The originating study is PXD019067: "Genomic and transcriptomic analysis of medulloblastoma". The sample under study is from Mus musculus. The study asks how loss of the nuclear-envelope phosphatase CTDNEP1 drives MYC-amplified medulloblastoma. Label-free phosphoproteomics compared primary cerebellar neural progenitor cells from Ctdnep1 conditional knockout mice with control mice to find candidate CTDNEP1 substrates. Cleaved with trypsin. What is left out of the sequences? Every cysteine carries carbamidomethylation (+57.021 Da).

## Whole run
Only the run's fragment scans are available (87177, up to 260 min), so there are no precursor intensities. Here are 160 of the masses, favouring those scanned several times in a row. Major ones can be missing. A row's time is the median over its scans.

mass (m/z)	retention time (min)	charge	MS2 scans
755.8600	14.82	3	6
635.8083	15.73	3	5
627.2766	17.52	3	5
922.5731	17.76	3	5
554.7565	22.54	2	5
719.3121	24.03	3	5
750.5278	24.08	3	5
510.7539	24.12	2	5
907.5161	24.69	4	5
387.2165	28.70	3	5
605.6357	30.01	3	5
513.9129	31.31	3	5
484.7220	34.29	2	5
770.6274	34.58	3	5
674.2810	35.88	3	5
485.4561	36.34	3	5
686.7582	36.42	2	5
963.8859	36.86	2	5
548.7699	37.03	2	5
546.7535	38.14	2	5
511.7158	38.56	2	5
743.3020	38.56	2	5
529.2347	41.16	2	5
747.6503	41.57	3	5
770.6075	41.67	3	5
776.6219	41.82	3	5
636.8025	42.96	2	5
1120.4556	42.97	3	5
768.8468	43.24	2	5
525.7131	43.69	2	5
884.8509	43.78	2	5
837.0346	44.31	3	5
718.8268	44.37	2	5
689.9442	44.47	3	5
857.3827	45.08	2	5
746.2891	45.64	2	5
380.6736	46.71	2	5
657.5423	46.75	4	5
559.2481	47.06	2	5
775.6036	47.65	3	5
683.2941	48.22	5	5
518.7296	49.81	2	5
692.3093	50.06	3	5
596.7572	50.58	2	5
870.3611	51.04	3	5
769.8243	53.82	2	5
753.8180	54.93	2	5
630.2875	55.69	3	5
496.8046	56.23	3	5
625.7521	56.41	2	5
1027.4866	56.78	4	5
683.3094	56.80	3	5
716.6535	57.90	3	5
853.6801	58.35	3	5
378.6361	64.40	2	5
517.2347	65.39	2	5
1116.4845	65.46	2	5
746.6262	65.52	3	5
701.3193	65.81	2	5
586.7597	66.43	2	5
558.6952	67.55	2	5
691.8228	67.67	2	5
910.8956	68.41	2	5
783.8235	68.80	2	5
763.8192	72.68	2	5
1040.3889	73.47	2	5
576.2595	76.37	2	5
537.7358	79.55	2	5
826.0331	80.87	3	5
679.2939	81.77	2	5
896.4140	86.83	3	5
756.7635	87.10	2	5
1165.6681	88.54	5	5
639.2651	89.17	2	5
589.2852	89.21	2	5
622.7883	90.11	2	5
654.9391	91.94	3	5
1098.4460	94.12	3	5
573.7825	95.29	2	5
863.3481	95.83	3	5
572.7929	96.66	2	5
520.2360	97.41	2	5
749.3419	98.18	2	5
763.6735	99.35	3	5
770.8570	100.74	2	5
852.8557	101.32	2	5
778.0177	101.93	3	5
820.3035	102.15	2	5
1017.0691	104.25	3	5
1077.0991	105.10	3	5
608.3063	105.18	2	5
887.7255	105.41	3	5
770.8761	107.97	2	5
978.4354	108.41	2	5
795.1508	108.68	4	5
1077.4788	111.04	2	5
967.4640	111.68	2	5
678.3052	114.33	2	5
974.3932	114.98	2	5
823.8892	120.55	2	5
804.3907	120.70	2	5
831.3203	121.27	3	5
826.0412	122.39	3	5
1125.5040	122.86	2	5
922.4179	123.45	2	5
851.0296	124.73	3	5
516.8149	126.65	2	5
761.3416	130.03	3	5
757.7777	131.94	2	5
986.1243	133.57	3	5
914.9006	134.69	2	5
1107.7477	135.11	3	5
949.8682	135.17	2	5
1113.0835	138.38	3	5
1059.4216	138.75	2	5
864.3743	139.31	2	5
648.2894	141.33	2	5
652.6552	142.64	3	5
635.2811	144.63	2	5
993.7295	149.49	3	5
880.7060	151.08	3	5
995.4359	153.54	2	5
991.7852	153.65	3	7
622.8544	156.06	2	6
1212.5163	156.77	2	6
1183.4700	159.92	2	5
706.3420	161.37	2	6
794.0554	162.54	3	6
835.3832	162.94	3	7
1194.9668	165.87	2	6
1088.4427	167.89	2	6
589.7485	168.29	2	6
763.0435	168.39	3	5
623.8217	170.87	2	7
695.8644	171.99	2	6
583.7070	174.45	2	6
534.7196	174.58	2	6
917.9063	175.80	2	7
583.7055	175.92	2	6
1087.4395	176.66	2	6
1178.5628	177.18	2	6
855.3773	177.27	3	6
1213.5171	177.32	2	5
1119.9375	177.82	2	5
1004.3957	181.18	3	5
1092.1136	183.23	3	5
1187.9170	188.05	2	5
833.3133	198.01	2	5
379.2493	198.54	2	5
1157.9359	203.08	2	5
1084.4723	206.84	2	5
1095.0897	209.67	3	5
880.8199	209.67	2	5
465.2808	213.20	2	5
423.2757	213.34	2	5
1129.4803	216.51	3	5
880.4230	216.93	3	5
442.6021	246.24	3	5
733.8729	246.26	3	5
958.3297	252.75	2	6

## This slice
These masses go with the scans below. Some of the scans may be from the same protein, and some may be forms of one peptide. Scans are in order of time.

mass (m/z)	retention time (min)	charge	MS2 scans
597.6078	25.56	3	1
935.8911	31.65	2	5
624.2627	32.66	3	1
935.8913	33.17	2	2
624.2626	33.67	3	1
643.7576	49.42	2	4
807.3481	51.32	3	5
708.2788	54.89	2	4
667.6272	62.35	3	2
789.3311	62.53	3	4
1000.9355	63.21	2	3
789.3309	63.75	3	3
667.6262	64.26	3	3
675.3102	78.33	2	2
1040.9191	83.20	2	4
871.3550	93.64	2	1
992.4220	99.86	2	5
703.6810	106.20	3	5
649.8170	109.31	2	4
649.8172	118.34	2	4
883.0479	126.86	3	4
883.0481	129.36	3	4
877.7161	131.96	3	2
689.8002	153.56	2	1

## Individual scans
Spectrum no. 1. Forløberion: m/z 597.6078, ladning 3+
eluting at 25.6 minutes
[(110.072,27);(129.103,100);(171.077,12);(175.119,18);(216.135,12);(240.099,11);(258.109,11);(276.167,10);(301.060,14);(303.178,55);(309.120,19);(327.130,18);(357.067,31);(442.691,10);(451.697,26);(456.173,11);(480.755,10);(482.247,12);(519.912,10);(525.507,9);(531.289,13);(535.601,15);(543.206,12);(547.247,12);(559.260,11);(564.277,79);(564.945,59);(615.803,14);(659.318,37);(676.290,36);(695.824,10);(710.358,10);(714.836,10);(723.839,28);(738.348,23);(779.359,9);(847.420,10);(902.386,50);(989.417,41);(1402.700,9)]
Sequence: ESQESLKSPEEEDQR (confident)
From: Nestin (Nes, Q6P5H2)
Ion assignments: y2 at 303.178, y7 at 902.386, y8 at 989.417, y11(2+) at 659.318, y5 at 676.290, y12(2+) at 723.839, y7(2+) at 451.697, b3-H2O at 327.130, y1 at 175.119, y10(2+) at 615.803, y4 at 547.247, internal KS at 216.135, b5-H2O at 543.206, internal QE at 258.109, y9(2+) at 559.260, b4-H2O at 456.173, internal QE-H2O at 240.099, y12-H2O(2+) at 714.836, y7-H2O(2+) at 442.691, y13-NH3(2+) at 779.359

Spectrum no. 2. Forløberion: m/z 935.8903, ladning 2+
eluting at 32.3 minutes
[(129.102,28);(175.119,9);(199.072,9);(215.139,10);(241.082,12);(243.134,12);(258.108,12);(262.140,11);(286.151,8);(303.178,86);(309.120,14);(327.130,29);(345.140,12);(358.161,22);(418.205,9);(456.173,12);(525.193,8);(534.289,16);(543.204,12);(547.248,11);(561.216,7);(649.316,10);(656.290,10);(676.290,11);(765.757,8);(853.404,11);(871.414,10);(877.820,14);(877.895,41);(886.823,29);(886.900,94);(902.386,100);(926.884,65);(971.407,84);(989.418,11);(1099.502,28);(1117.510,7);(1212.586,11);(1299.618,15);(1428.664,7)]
Compared with scan 1, the neutral mass is about 79.96 Da heavier. Shared peaks include that scan's y1, y2, y4, y5 and y7.
Sequence: ESQESLKS[+79.9663]PEEEDQR (confident)
From: Nestin (Nes, Q6P5H2)
Ion assignments: y7 at 902.386, parent-H3PO4(2+) at 886.900, y2 at 303.178, y8-H3PO4 at 971.407, parent-H2O(2+) at 926.884, b3-H2O at 327.130, y9-H3PO4 at 1099.502, y11-H3PO4 at 1299.618, b5-H2O at 543.204, internal QE at 258.108, b4-H2O at 456.173, b3 at 345.140, y5 at 676.290, y10-H3PO4 at 1212.586, y4 at 547.248, b6-H2O at 656.290, b8-H3PO4 at 871.414, y1 at 175.119, y3 at 418.205, b2-H2O at 199.072, y2-NH3 at 286.151, y12-H3PO4 at 1428.664, b5 at 561.216

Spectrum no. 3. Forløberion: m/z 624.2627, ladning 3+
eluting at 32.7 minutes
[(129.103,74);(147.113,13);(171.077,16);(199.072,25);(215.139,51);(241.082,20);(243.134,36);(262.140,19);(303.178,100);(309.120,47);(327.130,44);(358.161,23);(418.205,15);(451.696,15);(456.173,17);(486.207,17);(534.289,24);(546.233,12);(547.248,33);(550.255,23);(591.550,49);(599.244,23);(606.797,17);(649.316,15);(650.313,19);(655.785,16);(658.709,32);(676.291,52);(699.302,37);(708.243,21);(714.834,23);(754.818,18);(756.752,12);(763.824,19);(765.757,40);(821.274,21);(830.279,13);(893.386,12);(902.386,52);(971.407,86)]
Same neutral mass as scan 2, in a different charge state and at about the same time. Shared peaks include that scan's y2, y3, y4, y5 and y7.
Sequence: ESQESLKS[+79.9663]PEEEDQR (confident)
From: Nestin (Nes, Q6P5H2)
Ion assignments: y2 at 303.178, y8-H3PO4 at 971.407, y7 at 902.386, y5 at 676.291, b3-H2O at 327.130, y11(2+) at 699.302, y4 at 547.248, b2-H2O at 199.072, y9-H3PO4(2+) at 550.255, y12-H3PO4(2+) at 714.834, y9(2+) at 599.244, y12(2+) at 763.824, y11-H3PO4(2+) at 650.313, y12-H2O(2+) at 754.818, b4-H2O at 456.173, y10-H3PO4(2+) at 606.797, y8-H3PO4(2+) at 486.207, y10(2+) at 655.785, y7(2+) at 451.696, y3 at 418.205

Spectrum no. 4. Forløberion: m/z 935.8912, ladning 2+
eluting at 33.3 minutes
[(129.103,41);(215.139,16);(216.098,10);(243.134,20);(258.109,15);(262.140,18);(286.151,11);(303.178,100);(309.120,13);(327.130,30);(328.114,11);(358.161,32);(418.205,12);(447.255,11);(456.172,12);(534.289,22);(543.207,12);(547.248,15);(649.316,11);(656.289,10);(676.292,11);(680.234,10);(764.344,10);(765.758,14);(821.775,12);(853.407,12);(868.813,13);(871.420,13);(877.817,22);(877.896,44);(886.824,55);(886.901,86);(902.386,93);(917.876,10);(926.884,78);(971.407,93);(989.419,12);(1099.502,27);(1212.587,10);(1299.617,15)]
The same neutral mass as scan 3, at another charge. Recurring here: scan 3's y2, y3, y4, y5 and y7.
Sequence: ESQESLKS[+79.9663]PEEEDQR (confident)
From: Nestin (Nes, Q6P5H2)
Ion assignments: y2 at 303.178, y8-H3PO4 at 971.407, y7 at 902.386, parent-H3PO4(2+) at 886.901, parent-H2O(2+) at 926.884, b3-H2O at 327.130, y9-H3PO4 at 1099.502, y4 at 547.248, y11-H3PO4 at 1299.617, internal QE at 258.109, b8-H3PO4 at 871.420, y3 at 418.205, b5-H2O at 543.207, b4-H2O at 456.172, y2-NH3 at 286.151, y5 at 676.292, b3-NH3 at 328.114, internal SQ at 216.098, b6-H2O at 656.289, y10-H3PO4 at 1212.587

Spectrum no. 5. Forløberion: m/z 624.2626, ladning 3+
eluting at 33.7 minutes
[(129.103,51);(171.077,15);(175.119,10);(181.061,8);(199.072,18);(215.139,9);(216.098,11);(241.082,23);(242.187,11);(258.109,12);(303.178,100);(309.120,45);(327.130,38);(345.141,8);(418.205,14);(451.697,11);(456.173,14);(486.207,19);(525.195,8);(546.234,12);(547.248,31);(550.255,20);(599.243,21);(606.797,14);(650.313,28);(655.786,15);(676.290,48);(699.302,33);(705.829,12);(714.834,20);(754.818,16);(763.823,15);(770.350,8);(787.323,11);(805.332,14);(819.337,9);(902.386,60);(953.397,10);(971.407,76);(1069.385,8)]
The same neutral mass as scan 2, at another charge. Recurring here: that scan's b3, y1, y2, y3, y4, y5 and y7.
Sequence: ESQESLKS[+79.9663]PEEEDQR (confident)
From: Nestin (Nes, Q6P5H2)
Ion assignments: y2 at 303.178, y8-H3PO4 at 971.407, y7 at 902.386, y5 at 676.290, b3-H2O at 327.130, y11(2+) at 699.302, y4 at 547.248, y11-H3PO4(2+) at 650.313, y9(2+) at 599.243, y12-H3PO4(2+) at 714.834, y9-H3PO4(2+) at 550.255, y8-H3PO4(2+) at 486.207, b2-H2O at 199.072, y12-H2O(2+) at 754.818, y12(2+) at 763.823, y10(2+) at 655.786, y3 at 418.205, y10-H3PO4(2+) at 606.797, y6 at 805.332, b4-H2O at 456.173, internal QE at 258.109, internal LK at 242.187, y6-H2O at 787.323, internal SQ at 216.098, y7(2+) at 451.697, y1 at 175.119, y13-NH3(2+) at 819.337, b3 at 345.141, y8 at 1069.385

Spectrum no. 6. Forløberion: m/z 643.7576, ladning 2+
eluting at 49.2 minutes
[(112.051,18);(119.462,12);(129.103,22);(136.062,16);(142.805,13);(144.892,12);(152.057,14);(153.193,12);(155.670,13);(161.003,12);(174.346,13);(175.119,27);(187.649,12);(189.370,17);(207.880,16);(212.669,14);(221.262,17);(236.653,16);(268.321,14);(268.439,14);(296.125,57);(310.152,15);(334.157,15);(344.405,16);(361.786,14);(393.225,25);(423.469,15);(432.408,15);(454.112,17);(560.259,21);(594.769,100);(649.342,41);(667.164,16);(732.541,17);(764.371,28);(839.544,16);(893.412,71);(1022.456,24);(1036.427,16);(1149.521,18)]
Sequence: S[+79.9663]PEEDQQAFR (confident)
From: Nestin (Nes, Q6P5H2)
Ion assignments: parent-H3PO4(2+) at 594.769, y7 at 893.412, b3-H3PO4 at 296.125, y5 at 649.342, y6 at 764.371, y1 at 175.119, y3 at 393.225, y8 at 1022.456, y9(2+) at 560.259

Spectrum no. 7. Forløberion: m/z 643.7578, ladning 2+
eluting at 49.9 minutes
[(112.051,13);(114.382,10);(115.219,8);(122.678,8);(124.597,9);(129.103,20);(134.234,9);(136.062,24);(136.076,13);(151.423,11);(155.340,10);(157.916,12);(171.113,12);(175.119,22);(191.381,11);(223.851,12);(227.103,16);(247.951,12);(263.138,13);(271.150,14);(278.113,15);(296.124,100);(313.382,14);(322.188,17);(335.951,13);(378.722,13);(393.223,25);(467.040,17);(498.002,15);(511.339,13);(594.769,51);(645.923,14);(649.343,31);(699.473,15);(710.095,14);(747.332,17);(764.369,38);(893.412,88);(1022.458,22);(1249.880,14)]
The same precursor as scan 6. The peaks in common include scan 6's y1, y3, y5, y6, y7 and y8.
Sequence: S[+79.9663]PEEDQQAFR (confident)
From: Nestin (Nes, Q6P5H2)
Ion assignments: b3-H3PO4 at 296.124, y7 at 893.412, parent-H3PO4(2+) at 594.769, y6 at 764.369, y5 at 649.343, y3 at 393.223, y1 at 175.119, y8 at 1022.458, y2 at 322.188, internal PE at 227.103

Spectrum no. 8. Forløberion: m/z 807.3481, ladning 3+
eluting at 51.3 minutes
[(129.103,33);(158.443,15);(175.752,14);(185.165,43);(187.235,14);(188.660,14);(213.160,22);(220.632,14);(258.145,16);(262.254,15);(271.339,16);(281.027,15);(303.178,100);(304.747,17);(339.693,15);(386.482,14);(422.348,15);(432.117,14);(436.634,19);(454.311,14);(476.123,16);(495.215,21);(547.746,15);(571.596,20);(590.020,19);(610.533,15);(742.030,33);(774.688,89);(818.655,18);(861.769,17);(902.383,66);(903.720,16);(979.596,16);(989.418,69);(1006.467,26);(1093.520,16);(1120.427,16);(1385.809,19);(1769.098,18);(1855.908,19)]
Against scan 1, the neutral mass is about 629.22 Da heavier. The peaks in common include scan 1's y2, y7 and y8.
Sequence: LVEKES[+79.9663]QES[+79.9663]LKSPEEEDQR (possible)
From: Nestin (Nes, Q6P5H2), if the peptide is right
Ion assignments: y2 at 303.178, parent-H3PO4(3+) at 774.688, y8 at 989.418, y7 at 902.383, a2 at 185.165, b2 at 213.160, y8(2+) at 495.215, internal EK at 258.145

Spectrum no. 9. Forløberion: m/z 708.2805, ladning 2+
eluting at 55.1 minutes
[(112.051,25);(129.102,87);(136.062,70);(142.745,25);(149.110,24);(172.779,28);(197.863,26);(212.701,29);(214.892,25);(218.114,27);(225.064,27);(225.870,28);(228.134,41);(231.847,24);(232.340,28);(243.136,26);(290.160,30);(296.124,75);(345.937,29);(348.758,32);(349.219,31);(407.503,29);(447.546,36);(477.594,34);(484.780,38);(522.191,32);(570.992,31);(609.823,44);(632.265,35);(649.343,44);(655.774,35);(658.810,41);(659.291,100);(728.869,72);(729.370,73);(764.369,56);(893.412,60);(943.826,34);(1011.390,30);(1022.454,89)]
Sequence: S[+79.9663]PEEEDQQAFR (probable)
From: Nestin (Nes, Q6P5H2)
Ion assignments: parent-H3PO4(2+) at 659.291, y8 at 1022.454, b3-H3PO4 at 296.124, y7 at 893.412, y6 at 764.369, y5 at 649.343

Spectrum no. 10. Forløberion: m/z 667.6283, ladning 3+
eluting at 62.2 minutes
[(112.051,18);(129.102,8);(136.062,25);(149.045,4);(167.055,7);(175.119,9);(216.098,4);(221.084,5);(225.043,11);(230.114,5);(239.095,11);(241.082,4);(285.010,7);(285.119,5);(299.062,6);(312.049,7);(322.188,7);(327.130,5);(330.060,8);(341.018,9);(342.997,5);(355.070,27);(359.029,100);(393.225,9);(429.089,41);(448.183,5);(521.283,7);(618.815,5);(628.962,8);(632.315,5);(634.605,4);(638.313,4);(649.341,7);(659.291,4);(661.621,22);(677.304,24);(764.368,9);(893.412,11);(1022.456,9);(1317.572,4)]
Compared with scan 9, this peptide measures about 585.32 Da heavier. Shared peaks include scan 9's y5, y6, y7 and y8.
Sequence: QESLKS[+79.9663]PEEEDQQAFR (probable); or QES[+79.9663]LKSPEEEDQQAFR (unlikely)
Localization is not certain.
From: Nestin (Nes, Q6P5H2)
Ion assignments, taking the likeliest candidate: parent-H2O(3+) at 661.621, y7 at 893.412, y8 at 1022.456, y1 at 175.119, y6 at 764.368, y3 at 393.225, y2 at 322.188, y5 at 649.341, y4 at 521.283, y5-NH3 at 632.315, a2 at 230.114, b3-H2O at 327.130, y11-H3PO4(2+) at 659.291, b2-NH3 at 241.082, y11-H3PO4 at 1317.572

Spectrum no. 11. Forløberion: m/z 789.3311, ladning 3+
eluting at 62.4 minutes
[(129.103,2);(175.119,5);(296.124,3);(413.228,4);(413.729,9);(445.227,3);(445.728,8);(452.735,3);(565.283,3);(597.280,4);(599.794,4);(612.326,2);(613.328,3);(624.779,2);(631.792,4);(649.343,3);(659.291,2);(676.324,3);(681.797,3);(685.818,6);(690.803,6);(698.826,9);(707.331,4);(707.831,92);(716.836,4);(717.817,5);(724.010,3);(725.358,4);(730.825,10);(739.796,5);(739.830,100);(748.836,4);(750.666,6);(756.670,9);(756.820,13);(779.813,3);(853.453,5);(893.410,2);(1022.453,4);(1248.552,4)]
Against scan 10, the neutral mass is about 365.11 Da heavier. The peaks in common include scan 10's y1, y5, y7 and y8.
Sequence: ERQES[+79.9663]LKS[+79.9663]PEEEDQQAFR (probable)
From: Nestin (Nes, Q6P5H2)
Ion assignments: parent-H3PO4(3+) at 756.670, y1 at 175.119, b7-H3PO4 at 853.453, y10 at 1248.552, y8 at 1022.453, b6-H3PO4 at 725.358, y5 at 649.343, y11-H3PO4(2+) at 659.291, y7 at 893.410, y10(2+) at 624.779

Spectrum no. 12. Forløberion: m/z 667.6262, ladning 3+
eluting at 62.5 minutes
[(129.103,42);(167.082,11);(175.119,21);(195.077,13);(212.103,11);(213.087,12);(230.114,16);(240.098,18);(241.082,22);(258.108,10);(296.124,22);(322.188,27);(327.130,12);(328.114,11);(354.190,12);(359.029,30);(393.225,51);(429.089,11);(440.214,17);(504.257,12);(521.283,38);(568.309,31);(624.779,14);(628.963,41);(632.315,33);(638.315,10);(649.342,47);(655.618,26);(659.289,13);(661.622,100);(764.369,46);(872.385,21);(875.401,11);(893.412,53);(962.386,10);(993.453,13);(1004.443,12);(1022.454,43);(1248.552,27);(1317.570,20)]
The same precursor as scan 10 and at about the same time. Recurring here: that scan's y1, y2, y3, y4, y5, y6, y7 and y8.
Sequence: QESLKS[+79.9663]PEEEDQQAFR (confident)
From: Nestin (Nes, Q6P5H2)
Ion assignments: parent-H2O(3+) at 661.622, y7 at 893.412, y3 at 393.225, y5 at 649.342, y6 at 764.369, y8 at 1022.454, y4 at 521.283, y5-NH3 at 632.315, b5-H2O at 568.309, y2 at 322.188, y10 at 1248.552, b2-NH3 at 241.082, y14(2+) at 872.385, y1 at 175.119, y11-H3PO4 at 1317.570, b2-H2O at 240.098, b4-H2O at 440.214, a2 at 230.114, y10(2+) at 624.779, y11-H3PO4(2+) at 659.289, y8-H2O at 1004.443, b3-H2O at 327.130, y4-NH3 at 504.257, y7-H2O at 875.401, b3-NH3 at 328.114, b8-NH3 at 962.386, b2 at 258.108

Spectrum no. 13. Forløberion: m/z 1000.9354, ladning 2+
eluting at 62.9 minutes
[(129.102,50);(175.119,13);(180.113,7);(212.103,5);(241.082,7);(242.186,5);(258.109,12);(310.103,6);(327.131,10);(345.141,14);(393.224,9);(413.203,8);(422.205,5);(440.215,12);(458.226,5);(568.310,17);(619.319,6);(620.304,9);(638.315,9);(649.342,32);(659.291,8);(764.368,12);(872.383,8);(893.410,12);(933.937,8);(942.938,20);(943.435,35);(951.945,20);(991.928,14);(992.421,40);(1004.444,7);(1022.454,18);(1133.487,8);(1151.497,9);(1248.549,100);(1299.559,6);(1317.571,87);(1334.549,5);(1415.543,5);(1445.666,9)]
Same neutral mass as scan 12, in a different charge state and at about the same time. The peaks in common include scan 12's y1, y3, y5, y6, y7, y8, y10 and y14(2+).
Sequence: QESLKS[+79.9663]PEEEDQQAFR (confident)
From: Nestin (Nes, Q6P5H2)
Ion assignments: y10 at 1248.549, y11-H3PO4 at 1317.571, parent-NH3(2+) at 992.421, y5 at 649.342, parent-H3PO4(2+) at 951.945, y8 at 1022.454, b5-H2O at 568.310, b3 at 345.141, parent-H2O(2+) at 991.928, y1 at 175.119, y6 at 764.368, b4-H2O at 440.215, b2 at 258.109, y7 at 893.410, b3-H2O at 327.131, y3 at 393.224, y12-H3PO4 at 1445.666, y9 at 1151.497, y11-H3PO4(2+) at 659.291, y9-H2O at 1133.487, y14(2+) at 872.383, y8-H2O at 1004.444, b2-NH3 at 241.082, b4 at 458.226, y11 at 1415.543, internal LK at 242.186

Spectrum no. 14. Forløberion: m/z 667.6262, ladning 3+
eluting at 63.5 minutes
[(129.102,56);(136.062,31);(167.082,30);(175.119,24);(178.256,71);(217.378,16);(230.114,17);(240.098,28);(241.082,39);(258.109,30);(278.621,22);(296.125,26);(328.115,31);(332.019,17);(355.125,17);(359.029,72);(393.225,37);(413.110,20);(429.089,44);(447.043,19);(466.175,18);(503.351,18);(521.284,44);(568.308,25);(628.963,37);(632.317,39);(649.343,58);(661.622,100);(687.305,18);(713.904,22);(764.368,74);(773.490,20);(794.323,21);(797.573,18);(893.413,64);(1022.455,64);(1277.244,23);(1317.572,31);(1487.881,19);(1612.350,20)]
Same precursor as scan 12. Shared peaks include scan 12's b2, y1, y3, y4, y5, y6, y7 and y8.
Sequence: QESLKS[+79.9663]PEEEDQQAFR (confident)
From: Nestin (Nes, Q6P5H2)
Ion assignments: parent-H2O(3+) at 661.622, y6 at 764.368, y7 at 893.413, y8 at 1022.455, y5 at 649.343, y4 at 521.284, y5-NH3 at 632.317, b2-NH3 at 241.082, y3 at 393.225, b3-NH3 at 328.115, y11-H3PO4 at 1317.572, b2 at 258.109, b2-H2O at 240.098, b5-H2O at 568.308, y1 at 175.119, a2 at 230.114

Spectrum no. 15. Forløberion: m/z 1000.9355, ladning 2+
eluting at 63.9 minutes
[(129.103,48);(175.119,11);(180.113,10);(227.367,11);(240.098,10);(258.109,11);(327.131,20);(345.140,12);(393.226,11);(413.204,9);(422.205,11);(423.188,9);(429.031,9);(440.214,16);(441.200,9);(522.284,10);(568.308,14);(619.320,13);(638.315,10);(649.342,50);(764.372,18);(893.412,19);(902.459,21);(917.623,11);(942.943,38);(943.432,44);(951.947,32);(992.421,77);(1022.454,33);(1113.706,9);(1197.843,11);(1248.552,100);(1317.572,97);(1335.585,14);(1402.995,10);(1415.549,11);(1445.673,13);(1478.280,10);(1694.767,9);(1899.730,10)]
The same precursor as scan 13. The peaks in common include that scan's y1, y3, y5, y6, y7, y8, y10 and y11.
Sequence: QESLKS[+79.9663]PEEEDQQAFR (confident)
From: Nestin (Nes, Q6P5H2)
Ion assignments: y10 at 1248.552, y11-H3PO4 at 1317.572, parent-NH3(2+) at 992.421, y5 at 649.342, y8 at 1022.454, parent-H3PO4(2+) at 951.947, b3-H2O at 327.131, y7 at 893.412, y6 at 764.372, b4-H2O at 440.214, b5-H2O at 568.308, y12-H3PO4 at 1445.673, b3 at 345.140, y1 at 175.119, b2 at 258.109, y11 at 1415.549, y3 at 393.226, b2-H2O at 240.098, b4-NH3 at 441.200

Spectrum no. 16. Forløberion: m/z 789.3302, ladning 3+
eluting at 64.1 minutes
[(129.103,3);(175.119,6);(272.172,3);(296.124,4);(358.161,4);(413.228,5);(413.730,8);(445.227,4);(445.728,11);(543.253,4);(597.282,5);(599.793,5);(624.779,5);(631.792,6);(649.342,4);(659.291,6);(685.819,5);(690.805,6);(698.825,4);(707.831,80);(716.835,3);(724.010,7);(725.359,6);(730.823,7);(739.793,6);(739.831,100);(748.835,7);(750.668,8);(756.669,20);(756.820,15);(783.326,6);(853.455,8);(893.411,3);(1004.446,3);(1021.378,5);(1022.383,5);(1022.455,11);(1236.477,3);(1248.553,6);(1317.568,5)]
Same precursor as scan 11, but 2 min later. The peaks in common include that scan's y1, y5, y7, y8, y10 and y10(2+).
Sequence: ERQES[+79.9663]LKS[+79.9663]PEEEDQQAFR (probable)
From: Nestin (Nes, Q6P5H2)
Ion assignments: parent-H3PO4(3+) at 756.669, y8 at 1022.455, b7-H3PO4 at 853.455, y1 at 175.119, b6-H3PO4 at 725.359, parent-H2O(3+) at 783.326, y11-H3PO4(2+) at 659.291, y10 at 1248.553, y10(2+) at 624.779, y11-H3PO4 at 1317.568, y5 at 649.342, b4 at 543.253, y7 at 893.411, y8-H2O at 1004.446

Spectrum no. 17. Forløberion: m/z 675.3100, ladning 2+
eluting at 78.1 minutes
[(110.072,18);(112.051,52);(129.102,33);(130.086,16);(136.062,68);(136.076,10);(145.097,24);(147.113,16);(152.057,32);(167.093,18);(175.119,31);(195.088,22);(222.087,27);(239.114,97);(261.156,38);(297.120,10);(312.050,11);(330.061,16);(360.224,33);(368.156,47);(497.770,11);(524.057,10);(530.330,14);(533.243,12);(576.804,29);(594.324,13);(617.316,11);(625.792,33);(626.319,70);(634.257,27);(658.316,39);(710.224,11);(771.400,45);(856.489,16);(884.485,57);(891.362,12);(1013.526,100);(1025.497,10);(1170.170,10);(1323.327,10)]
Sequence: THEILGS[+79.9663]LEDR (confident)
From: Nestin (Nes, Q6P5H2)
Ion assignments: y9-H3PO4 at 1013.526, b2 at 239.114, parent-H3PO4(2+) at 626.319, y8-H3PO4 at 884.485, b3 at 368.156, y7-H3PO4 at 771.400, y6-H3PO4 at 658.316, y1 at 175.119, imm(H) at 110.072, b5 at 594.324

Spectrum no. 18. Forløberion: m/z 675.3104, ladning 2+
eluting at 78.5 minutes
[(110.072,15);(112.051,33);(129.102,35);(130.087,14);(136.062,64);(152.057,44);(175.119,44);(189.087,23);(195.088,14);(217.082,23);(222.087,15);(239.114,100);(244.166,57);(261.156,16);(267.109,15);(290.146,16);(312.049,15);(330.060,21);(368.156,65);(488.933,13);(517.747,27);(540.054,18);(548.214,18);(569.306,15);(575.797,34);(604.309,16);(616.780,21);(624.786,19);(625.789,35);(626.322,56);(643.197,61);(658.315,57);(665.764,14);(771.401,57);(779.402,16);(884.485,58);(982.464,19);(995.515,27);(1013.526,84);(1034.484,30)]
The same precursor as scan 17 and at about the same time. Recurring here: that scan's b2, b3 and y1.
Sequence: THEILGS[+79.9663]LEDR (confident)
From: Nestin (Nes, Q6P5H2)
Ion assignments: b2 at 239.114, y9-H3PO4 at 1013.526, b3 at 368.156, y8-H3PO4 at 884.485, y6-H3PO4 at 658.315, y7-H3PO4 at 771.401, parent-H3PO4(2+) at 626.322, y1 at 175.119, y10-H3PO4(2+) at 575.797, y8 at 982.464, y10(2+) at 624.786, y2 at 290.146, internal HE at 267.109, imm(H) at 110.072

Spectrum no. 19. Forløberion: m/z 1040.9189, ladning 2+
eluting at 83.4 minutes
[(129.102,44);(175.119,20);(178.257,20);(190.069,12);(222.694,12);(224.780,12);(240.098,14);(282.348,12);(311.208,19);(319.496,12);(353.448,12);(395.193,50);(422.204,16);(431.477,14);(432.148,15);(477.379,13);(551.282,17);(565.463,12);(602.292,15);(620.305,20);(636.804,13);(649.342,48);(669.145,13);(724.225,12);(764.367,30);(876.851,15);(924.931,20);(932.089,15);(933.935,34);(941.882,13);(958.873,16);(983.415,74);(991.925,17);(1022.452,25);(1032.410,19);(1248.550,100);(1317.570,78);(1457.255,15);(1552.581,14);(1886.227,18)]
Compared with scan 10, this peptide measures about 79.96 Da heavier. Shared peaks include that scan's y1, y5, y6 and y8.
Sequence: QES[+79.9663]LKS[+79.9663]PEEEDQQAFR (probable)
From: Nestin (Nes, Q6P5H2)
Ion assignments: y10 at 1248.550, y11-H3PO4 at 1317.570, y5 at 649.342, y6 at 764.367, y8 at 1022.452, y1 at 175.119, parent-NH3(2+) at 1032.410, parent-H3PO4(2+) at 991.925, b2-H2O at 240.098

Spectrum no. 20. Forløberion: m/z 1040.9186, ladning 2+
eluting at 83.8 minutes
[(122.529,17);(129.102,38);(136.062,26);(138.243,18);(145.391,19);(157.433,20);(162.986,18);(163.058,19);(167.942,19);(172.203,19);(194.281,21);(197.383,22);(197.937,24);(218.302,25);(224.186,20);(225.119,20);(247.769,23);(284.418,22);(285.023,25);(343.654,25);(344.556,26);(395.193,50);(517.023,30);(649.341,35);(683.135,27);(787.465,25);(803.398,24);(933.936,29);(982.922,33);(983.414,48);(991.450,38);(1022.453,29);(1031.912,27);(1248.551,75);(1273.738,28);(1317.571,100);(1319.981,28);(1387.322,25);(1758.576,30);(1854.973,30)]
The same precursor as scan 19 and at about the same time. Recurring here: that scan's y5, y8 and y10.
Sequence: QES[+79.9663]LKS[+79.9663]PEEEDQQAFR (probable)
From: Nestin (Nes, Q6P5H2)
Ion assignments: y11-H3PO4 at 1317.571, y10 at 1248.551, y5 at 649.341, y8 at 1022.453, parent-H2O(2+) at 1031.912

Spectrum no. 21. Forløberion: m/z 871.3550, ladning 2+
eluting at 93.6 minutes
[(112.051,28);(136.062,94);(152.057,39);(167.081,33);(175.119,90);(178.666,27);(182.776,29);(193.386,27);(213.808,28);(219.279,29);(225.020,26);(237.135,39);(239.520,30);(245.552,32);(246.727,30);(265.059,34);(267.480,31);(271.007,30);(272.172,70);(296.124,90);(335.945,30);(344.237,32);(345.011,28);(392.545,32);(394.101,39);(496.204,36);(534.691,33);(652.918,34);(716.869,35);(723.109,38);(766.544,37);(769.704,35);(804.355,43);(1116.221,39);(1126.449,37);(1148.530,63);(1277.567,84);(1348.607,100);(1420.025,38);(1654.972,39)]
Sequence: S[+79.9663]PEAEEEEEQVMVR (probable)
From: Nestin (Nes, Q6P5H2)
Ion assignments: y11 at 1348.607, y1 at 175.119, b3-H3PO4 at 296.124, y10 at 1277.567, y9 at 1148.530, b3 at 394.101, b5-H3PO4 at 496.204, b2 at 265.059, b2-H3PO4 at 167.081

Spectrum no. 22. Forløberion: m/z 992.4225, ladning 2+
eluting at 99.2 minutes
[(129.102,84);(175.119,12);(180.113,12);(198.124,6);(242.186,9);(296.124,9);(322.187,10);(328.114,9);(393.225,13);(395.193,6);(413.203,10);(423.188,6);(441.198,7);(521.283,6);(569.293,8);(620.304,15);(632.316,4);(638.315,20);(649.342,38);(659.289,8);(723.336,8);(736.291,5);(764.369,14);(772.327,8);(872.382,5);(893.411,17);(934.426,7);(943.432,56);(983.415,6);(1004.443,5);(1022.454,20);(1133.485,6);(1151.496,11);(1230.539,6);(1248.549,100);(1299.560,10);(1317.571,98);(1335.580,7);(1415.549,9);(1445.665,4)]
Relative to scan 13, the neutral mass is about 17.03 Da lighter. The peaks in common include scan 13's y5, y6, y7, y8, y9, y10, y11 and y14(2+). Shifted by that mass: that scan's b3 to 328.114, b4 to 441.198.
Sequence: [-17.0265]-QESLKS[+79.9663]PEEEDQQAFR (confident)
From: Nestin (Nes, Q6P5H2)
Ion assignments: y10 at 1248.549, y11-H3PO4 at 1317.571, parent-H3PO4(2+) at 943.432, y5 at 649.342, b6-H3PO4 at 638.315, y8 at 1022.454, y7 at 893.411, y6 at 764.369, y3 at 393.225, y1 at 175.119, y9 at 1151.496, a4 at 413.203, y2 at 322.187, internal LK at 242.186, b3 at 328.114, y11 at 1415.549, y12(2+) at 772.327, y11-H3PO4(2+) at 659.289, y12-H3PO4(2+) at 723.336, b5 at 569.293, b4 at 441.198, y10-H2O at 1230.539, b4-H2O at 423.188, parent-H2O(2+) at 983.415, y9-H2O at 1133.485, y4 at 521.283, b6 at 736.291, y8-H2O at 1004.443, y14(2+) at 872.382, y5-NH3 at 632.316, y12-H3PO4 at 1445.665

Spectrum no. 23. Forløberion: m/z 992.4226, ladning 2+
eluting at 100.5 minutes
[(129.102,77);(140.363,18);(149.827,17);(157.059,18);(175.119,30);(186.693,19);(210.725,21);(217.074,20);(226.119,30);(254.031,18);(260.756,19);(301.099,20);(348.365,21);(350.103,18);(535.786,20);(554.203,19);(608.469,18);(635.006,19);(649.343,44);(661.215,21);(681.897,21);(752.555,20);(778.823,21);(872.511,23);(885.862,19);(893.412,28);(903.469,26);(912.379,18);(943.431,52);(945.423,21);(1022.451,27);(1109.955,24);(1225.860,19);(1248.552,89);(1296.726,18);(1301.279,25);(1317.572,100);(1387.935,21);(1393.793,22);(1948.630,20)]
The same precursor as scan 22. Recurring here: that scan's y1, y5, y7, y8 and y10.
Sequence: [-17.0265]-QESLKS[+79.9663]PEEEDQQAFR (probable)
From: Nestin (Nes, Q6P5H2)
Ion assignments: y11-H3PO4 at 1317.572, y10 at 1248.552, parent-H3PO4(2+) at 943.431, y5 at 649.343, y1 at 175.119, y7 at 893.412, y8 at 1022.451

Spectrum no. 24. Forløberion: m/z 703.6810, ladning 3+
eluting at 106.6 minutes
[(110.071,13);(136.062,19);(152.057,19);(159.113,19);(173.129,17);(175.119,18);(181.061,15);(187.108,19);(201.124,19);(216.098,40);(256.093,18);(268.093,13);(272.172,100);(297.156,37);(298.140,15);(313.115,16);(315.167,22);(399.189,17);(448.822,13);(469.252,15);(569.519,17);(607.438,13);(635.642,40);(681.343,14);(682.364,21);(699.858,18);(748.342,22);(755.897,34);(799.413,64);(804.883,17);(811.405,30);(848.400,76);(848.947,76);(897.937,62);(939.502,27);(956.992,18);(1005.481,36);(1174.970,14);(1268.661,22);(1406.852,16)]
Sequence: VSQVSLESLEKENVQS[+79.9663]PR (confident)
From: Nestin (Nes, Q6P5H2)
Ion assignments: y2 at 272.172, y15-H3PO4(2+) at 848.947, y14(2+) at 848.400, y14-H3PO4(2+) at 799.413, y15(2+) at 897.937, internal SQ at 216.098, b3-H2O at 297.156, y17(2+) at 1005.481, y13-H3PO4(2+) at 755.897, y7-H3PO4 at 811.405, y8-H3PO4 at 939.502, y12(2+) at 748.342, y11-H3PO4 at 1268.661, b3 at 315.167, y6-H3PO4 at 682.364, internal SL at 201.124, a2 at 159.113, b2 at 187.108, y1 at 175.119, y13(2+) at 804.883, internal SL-CO at 173.129, y4-H3PO4 at 469.252, b3-NH3 at 298.140

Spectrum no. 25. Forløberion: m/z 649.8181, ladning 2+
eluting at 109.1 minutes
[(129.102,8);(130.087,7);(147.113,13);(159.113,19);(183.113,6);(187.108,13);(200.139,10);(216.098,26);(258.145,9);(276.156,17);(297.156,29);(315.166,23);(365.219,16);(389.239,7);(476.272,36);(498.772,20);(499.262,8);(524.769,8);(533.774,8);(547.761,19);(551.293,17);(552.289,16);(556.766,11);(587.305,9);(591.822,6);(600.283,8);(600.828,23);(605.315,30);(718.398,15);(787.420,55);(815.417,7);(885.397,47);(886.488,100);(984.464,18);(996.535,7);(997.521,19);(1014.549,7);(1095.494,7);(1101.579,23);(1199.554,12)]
Against scan 24, this peptide measures about 810.40 Da lighter. Shared peaks include scan 24's b2 and b3. Moved by the same mass, divided by the ion's charge: that scan's y17(2+) to 600.283 (y10(2+) here).
Sequence: VSQVS[+79.9663]LESLEK (confident)
From: Nestin (Nes, Q6P5H2)
Ion assignments: y8-H3PO4 at 886.488, y7-H3PO4 at 787.420, y7 at 885.397, y4 at 476.272, y5 at 605.315, b3-H2O at 297.156, internal SQ at 216.098, b3 at 315.166, parent-H3PO4(2+) at 600.828, y10-H3PO4 at 1101.579, a2 at 159.113, y9-H2O(2+) at 547.761, y8 at 984.464, y2 at 276.156, y10-H3PO4(2+) at 551.293, y6 at 718.398, y1 at 147.113, b2 at 187.108, y10 at 1199.554, y9(2+) at 556.766, y2-H2O at 258.145, y5-H2O at 587.305, y1-H2O at 129.102, y10(2+) at 600.283, y9-NH3 at 1095.494, y1-NH3 at 130.087, y9-H3PO4 at 1014.549, y3 at 389.239

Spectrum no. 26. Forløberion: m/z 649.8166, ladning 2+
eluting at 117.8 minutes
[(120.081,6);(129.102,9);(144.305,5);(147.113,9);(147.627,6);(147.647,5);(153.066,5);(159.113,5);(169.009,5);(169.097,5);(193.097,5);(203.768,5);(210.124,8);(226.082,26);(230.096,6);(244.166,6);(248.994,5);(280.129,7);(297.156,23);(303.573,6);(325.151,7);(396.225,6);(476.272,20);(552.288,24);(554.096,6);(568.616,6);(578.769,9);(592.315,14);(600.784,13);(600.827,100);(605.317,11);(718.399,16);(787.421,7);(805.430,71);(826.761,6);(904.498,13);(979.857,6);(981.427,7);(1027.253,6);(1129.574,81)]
Same precursor as scan 25, but 9 min later. A modification may sit on another residue here, which would move the fragments between the two sites. Recurring here: scan 25's y1, y4, y5 and y6.
Sequence: VS[+79.9663]QVSLESLEK (confident)
From: Nestin (Nes, Q6P5H2)
Ion assignments: parent-H3PO4(2+) at 600.827, y7 at 805.430, b3-H3PO4 at 297.156, y4 at 476.272, y6 at 718.399, y8 at 904.498, y5 at 605.317, y1-H2O at 129.102, y1 at 147.113, y7-H2O at 787.421, b4-H3PO4 at 396.225, b2-H3PO4 at 169.097

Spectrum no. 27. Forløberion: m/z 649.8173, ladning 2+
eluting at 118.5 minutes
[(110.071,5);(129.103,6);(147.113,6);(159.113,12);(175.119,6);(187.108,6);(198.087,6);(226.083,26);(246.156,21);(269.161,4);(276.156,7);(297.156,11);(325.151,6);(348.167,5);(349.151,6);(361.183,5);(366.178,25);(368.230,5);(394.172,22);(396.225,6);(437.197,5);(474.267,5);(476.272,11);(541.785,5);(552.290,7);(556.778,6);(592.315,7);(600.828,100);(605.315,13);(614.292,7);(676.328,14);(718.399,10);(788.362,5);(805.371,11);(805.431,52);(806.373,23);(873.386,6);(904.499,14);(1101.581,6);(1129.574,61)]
Same precursor as scan 26. Recurring here: scan 26's y1, y4, y5, y6, y7 and y8.
Sequence: VS[+79.9663]QVSLESLEK (confident)
From: Nestin (Nes, Q6P5H2)
Ion assignments: parent-H3PO4(2+) at 600.828, y7 at 805.431, y8 at 904.499, y5 at 605.315, internal VS-CO at 159.113, y4 at 476.272, b3-H3PO4 at 297.156, y6 at 718.399, y2 at 276.156, b4-H3PO4 at 396.225, y1-H2O at 129.103, y10-H3PO4 at 1101.581, internal VS at 187.108, y1 at 147.113

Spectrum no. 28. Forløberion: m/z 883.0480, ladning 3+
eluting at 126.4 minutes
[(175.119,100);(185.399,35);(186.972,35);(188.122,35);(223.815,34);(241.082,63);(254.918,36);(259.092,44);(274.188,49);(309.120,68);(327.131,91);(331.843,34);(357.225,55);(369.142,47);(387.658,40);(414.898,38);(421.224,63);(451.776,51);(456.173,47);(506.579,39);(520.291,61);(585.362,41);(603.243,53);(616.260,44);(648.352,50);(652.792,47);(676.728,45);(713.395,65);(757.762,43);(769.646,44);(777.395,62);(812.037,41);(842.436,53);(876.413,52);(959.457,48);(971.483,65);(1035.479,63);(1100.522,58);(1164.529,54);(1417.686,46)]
Sequence: ESQEFLRS[+79.9663]PEAEEEEEQVM[+15.9949]VR (likely); or ES[+79.9663]QEFLRSPEAEEEEEQVM[+15.9949]VR (unlikely)
Localization is not certain.
From: Nestin (Nes, Q6P5H2)
Ion assignments, taking the likeliest candidate: y1 at 175.119, b3-H2O at 327.131, y8-CH4SO at 971.483, y6-CH4SO at 713.395, y8 at 1035.479, y3 at 421.224, y6 at 777.395, y4 at 520.291, y9-CH4SO at 1100.522, y3-CH4SO at 357.225, y9 at 1164.529, y7-CH4SO at 842.436, b5-H2O at 603.243, y5 at 648.352, y2 at 274.188, b8-H3PO4 at 959.457, b4-H2O at 456.173

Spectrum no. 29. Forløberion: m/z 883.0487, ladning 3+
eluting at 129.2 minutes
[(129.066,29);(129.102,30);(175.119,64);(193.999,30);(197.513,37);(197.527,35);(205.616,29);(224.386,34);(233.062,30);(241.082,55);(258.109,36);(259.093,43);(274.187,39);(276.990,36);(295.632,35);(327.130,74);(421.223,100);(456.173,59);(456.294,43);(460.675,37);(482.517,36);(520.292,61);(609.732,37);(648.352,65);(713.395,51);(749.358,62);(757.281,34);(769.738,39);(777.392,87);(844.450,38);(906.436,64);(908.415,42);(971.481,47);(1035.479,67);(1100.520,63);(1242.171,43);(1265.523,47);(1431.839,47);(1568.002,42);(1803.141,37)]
Sequence: ESQEFLRS[+79.9663]PEAEEEEEQVM[+15.9949]VR (probable)
From: Nestin (Nes, Q6P5H2)
Ion assignments: y3 at 421.223, y6 at 777.392, b3-H2O at 327.130, y8 at 1035.479, y5 at 648.352, y1 at 175.119, y7 at 906.436, y9-CH4SO at 1100.520, y4 at 520.292, b4-H2O at 456.173, internal EE-H2O at 241.082, y6-CH4SO at 713.395, y8-CH4SO at 971.481, b10-H2O at 1265.523, y4-CH4SO at 456.294, internal EE at 259.093, y15-H3PO4(2+) at 908.415, y2 at 274.187, internal QE at 258.109

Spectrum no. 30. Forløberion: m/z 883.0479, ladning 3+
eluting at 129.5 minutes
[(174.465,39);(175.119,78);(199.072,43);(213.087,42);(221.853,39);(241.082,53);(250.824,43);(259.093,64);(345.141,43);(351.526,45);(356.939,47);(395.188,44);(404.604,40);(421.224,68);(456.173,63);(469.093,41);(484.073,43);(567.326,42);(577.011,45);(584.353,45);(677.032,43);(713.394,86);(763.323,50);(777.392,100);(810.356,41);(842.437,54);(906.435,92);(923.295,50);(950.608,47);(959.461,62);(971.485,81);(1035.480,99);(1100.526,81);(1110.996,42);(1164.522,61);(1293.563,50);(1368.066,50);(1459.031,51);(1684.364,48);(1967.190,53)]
The same precursor as scan 29 and at about the same time. Shared peaks include scan 29's y1, y3, y6, y7 and y8.
Sequence: ESQEFLRS[+79.9663]PEAEEEEEQVM[+15.9949]VR (likely); or ES[+79.9663]QEFLRSPEAEEEEEQVM[+15.9949]VR (unlikely)
Localization is not certain.
From: Nestin (Nes, Q6P5H2)
Ion assignments, taking the likeliest candidate: y6 at 777.392, y8 at 1035.480, y7 at 906.435, y6-CH4SO at 713.394, y9-CH4SO at 1100.526, y8-CH4SO at 971.485, y1 at 175.119, y3 at 421.224, b4-H2O at 456.173, b8-H3PO4 at 959.461, y9 at 1164.522, y7-CH4SO at 842.437, y10 at 1293.563, y5-CH4SO at 584.353, b3 at 345.141, b2-H2O at 199.072

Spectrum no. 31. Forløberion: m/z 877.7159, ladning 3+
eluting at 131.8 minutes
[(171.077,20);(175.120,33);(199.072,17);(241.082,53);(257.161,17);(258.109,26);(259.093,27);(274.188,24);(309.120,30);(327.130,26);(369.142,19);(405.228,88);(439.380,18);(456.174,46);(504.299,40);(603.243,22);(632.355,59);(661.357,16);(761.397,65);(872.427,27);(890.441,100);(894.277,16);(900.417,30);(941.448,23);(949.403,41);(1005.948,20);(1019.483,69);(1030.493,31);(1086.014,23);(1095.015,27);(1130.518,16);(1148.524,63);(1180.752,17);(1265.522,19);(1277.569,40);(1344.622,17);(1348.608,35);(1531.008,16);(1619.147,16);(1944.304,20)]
Relative to scan 29, the neutral mass is about 16.00 Da lighter. Shared peaks include scan 29's y1 and y2. Shifted by that mass: scan 29's y3 to 405.228, y4 to 504.299, y5 to 632.355, y6 to 761.397, y8 to 1019.483.
Sequence: ESQEFLRS[+79.9663]PEAEEEEEQVMVR (confident)
From: Nestin (Nes, Q6P5H2)
Ion assignments: b7 at 890.441, y3 at 405.228, y8 at 1019.483, y6 at 761.397, y9 at 1148.524, y5 at 632.355, internal EE-H2O at 241.082, b4-H2O at 456.174, y15(2+) at 949.403, y10 at 1277.569, y4 at 504.299, y11 at 1348.608, y1 at 175.120, y17-H3PO4(2+) at 1030.493, y15-H3PO4(2+) at 900.417, b7-H2O at 872.427, internal EE at 259.093, y18-H3PO4(2+) at 1095.015, internal QE at 258.109, b3-H2O at 327.130, y2 at 274.188, b5-H2O at 603.243, y16(2+) at 1005.948, b10-H2O at 1265.522, b2-H2O at 199.072, y2-NH3 at 257.161, y9-H2O at 1130.518

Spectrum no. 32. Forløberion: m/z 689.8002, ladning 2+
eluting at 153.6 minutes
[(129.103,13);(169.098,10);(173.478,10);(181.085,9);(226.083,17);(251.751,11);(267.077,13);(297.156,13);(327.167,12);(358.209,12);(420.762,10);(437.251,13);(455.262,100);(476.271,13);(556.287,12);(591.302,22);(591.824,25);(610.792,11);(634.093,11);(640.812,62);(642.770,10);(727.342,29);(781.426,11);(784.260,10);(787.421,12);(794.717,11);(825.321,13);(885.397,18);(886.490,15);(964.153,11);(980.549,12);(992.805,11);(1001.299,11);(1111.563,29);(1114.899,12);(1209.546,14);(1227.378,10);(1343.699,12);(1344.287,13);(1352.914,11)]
Relative to scan 25, this peptide measures about 79.96 Da heavier. The peaks in common include scan 25's y4 and y7. Moved by the same mass: that scan's b2 to 267.077.
Sequence: VS[+79.9663]QVS[+79.9663]LESLEK (probable)
From: Nestin (Nes, Q6P5H2)
Ion assignments: parent-H3PO4(2+) at 640.812, y7 at 885.397, y8-H3PO4 at 886.490, y1-H2O at 129.103, b3-H3PO4 at 297.156, y4 at 476.271, b2 at 267.077, y7-H3PO4 at 787.421, b2-H3PO4 at 169.098

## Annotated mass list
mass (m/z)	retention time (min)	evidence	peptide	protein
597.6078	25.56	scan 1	ESQESLKSPEEEDQR	Nes
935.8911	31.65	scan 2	ESQESLKS[+79.9663]PEEEDQR	Nes
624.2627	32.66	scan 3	ESQESLKS[+79.9663]PEEEDQR	Nes
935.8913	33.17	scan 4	ESQESLKS[+79.9663]PEEEDQR	Nes
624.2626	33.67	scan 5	ESQESLKS[+79.9663]PEEEDQR	Nes
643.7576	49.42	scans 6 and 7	S[+79.9663]PEEDQQAFR	Nes
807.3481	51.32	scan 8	LVEKES[+79.9663]QES[+79.9663]LKSPEEEDQR (uncertain)	Nes, if the peptide is right
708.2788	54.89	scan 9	S[+79.9663]PEEEDQQAFR	Nes
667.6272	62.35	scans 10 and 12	QESLKS[+79.9663]PEEEDQQAFR	Nes
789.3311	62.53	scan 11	ERQES[+79.9663]LKS[+79.9663]PEEEDQQAFR	Nes
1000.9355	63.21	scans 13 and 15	QESLKS[+79.9663]PEEEDQQAFR	Nes
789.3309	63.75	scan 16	ERQES[+79.9663]LKS[+79.9663]PEEEDQQAFR	Nes
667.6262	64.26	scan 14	QESLKS[+79.9663]PEEEDQQAFR	Nes
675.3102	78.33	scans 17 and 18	THEILGS[+79.9663]LEDR	Nes
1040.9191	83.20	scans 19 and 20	QES[+79.9663]LKS[+79.9663]PEEEDQQAFR	Nes
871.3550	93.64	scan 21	S[+79.9663]PEAEEEEEQVMVR	Nes
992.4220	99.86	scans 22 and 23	[-17.0265]-QESLKS[+79.9663]PEEEDQQAFR	Nes
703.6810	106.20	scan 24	VSQVSLESLEKENVQS[+79.9663]PR	Nes
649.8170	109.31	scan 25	VSQVS[+79.9663]LESLEK	Nes
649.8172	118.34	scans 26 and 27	VS[+79.9663]QVSLESLEK	Nes
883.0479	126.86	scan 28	ESQEFLRS[+79.9663]PEAEEEEEQVM[+15.9949]VR (site uncertain)	Nes
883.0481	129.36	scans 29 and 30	ESQEFLRS[+79.9663]PEAEEEEEQVM[+15.9949]VR	Nes
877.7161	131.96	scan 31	ESQEFLRS[+79.9663]PEAEEEEEQVMVR	Nes
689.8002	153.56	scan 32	VS[+79.9663]QVS[+79.9663]LESLEK	Nes

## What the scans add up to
- Scans 1, 2, 3, 4, 5, 6, 7, 9, 10, 11, 12, 13, 14, 15, 16, 17, 18, 19, 20, 21, 22, 23, 24, 25, 26, 27, 28, 29, 30, 31 and 32: 10 peptides of Nestin (Nes, Q6P5H2). These scans cover residues 688-697, 724-741, 812-826, 879-896, 913-923 and 956-976 of its 1864 residues. Scan 8 may belong here too.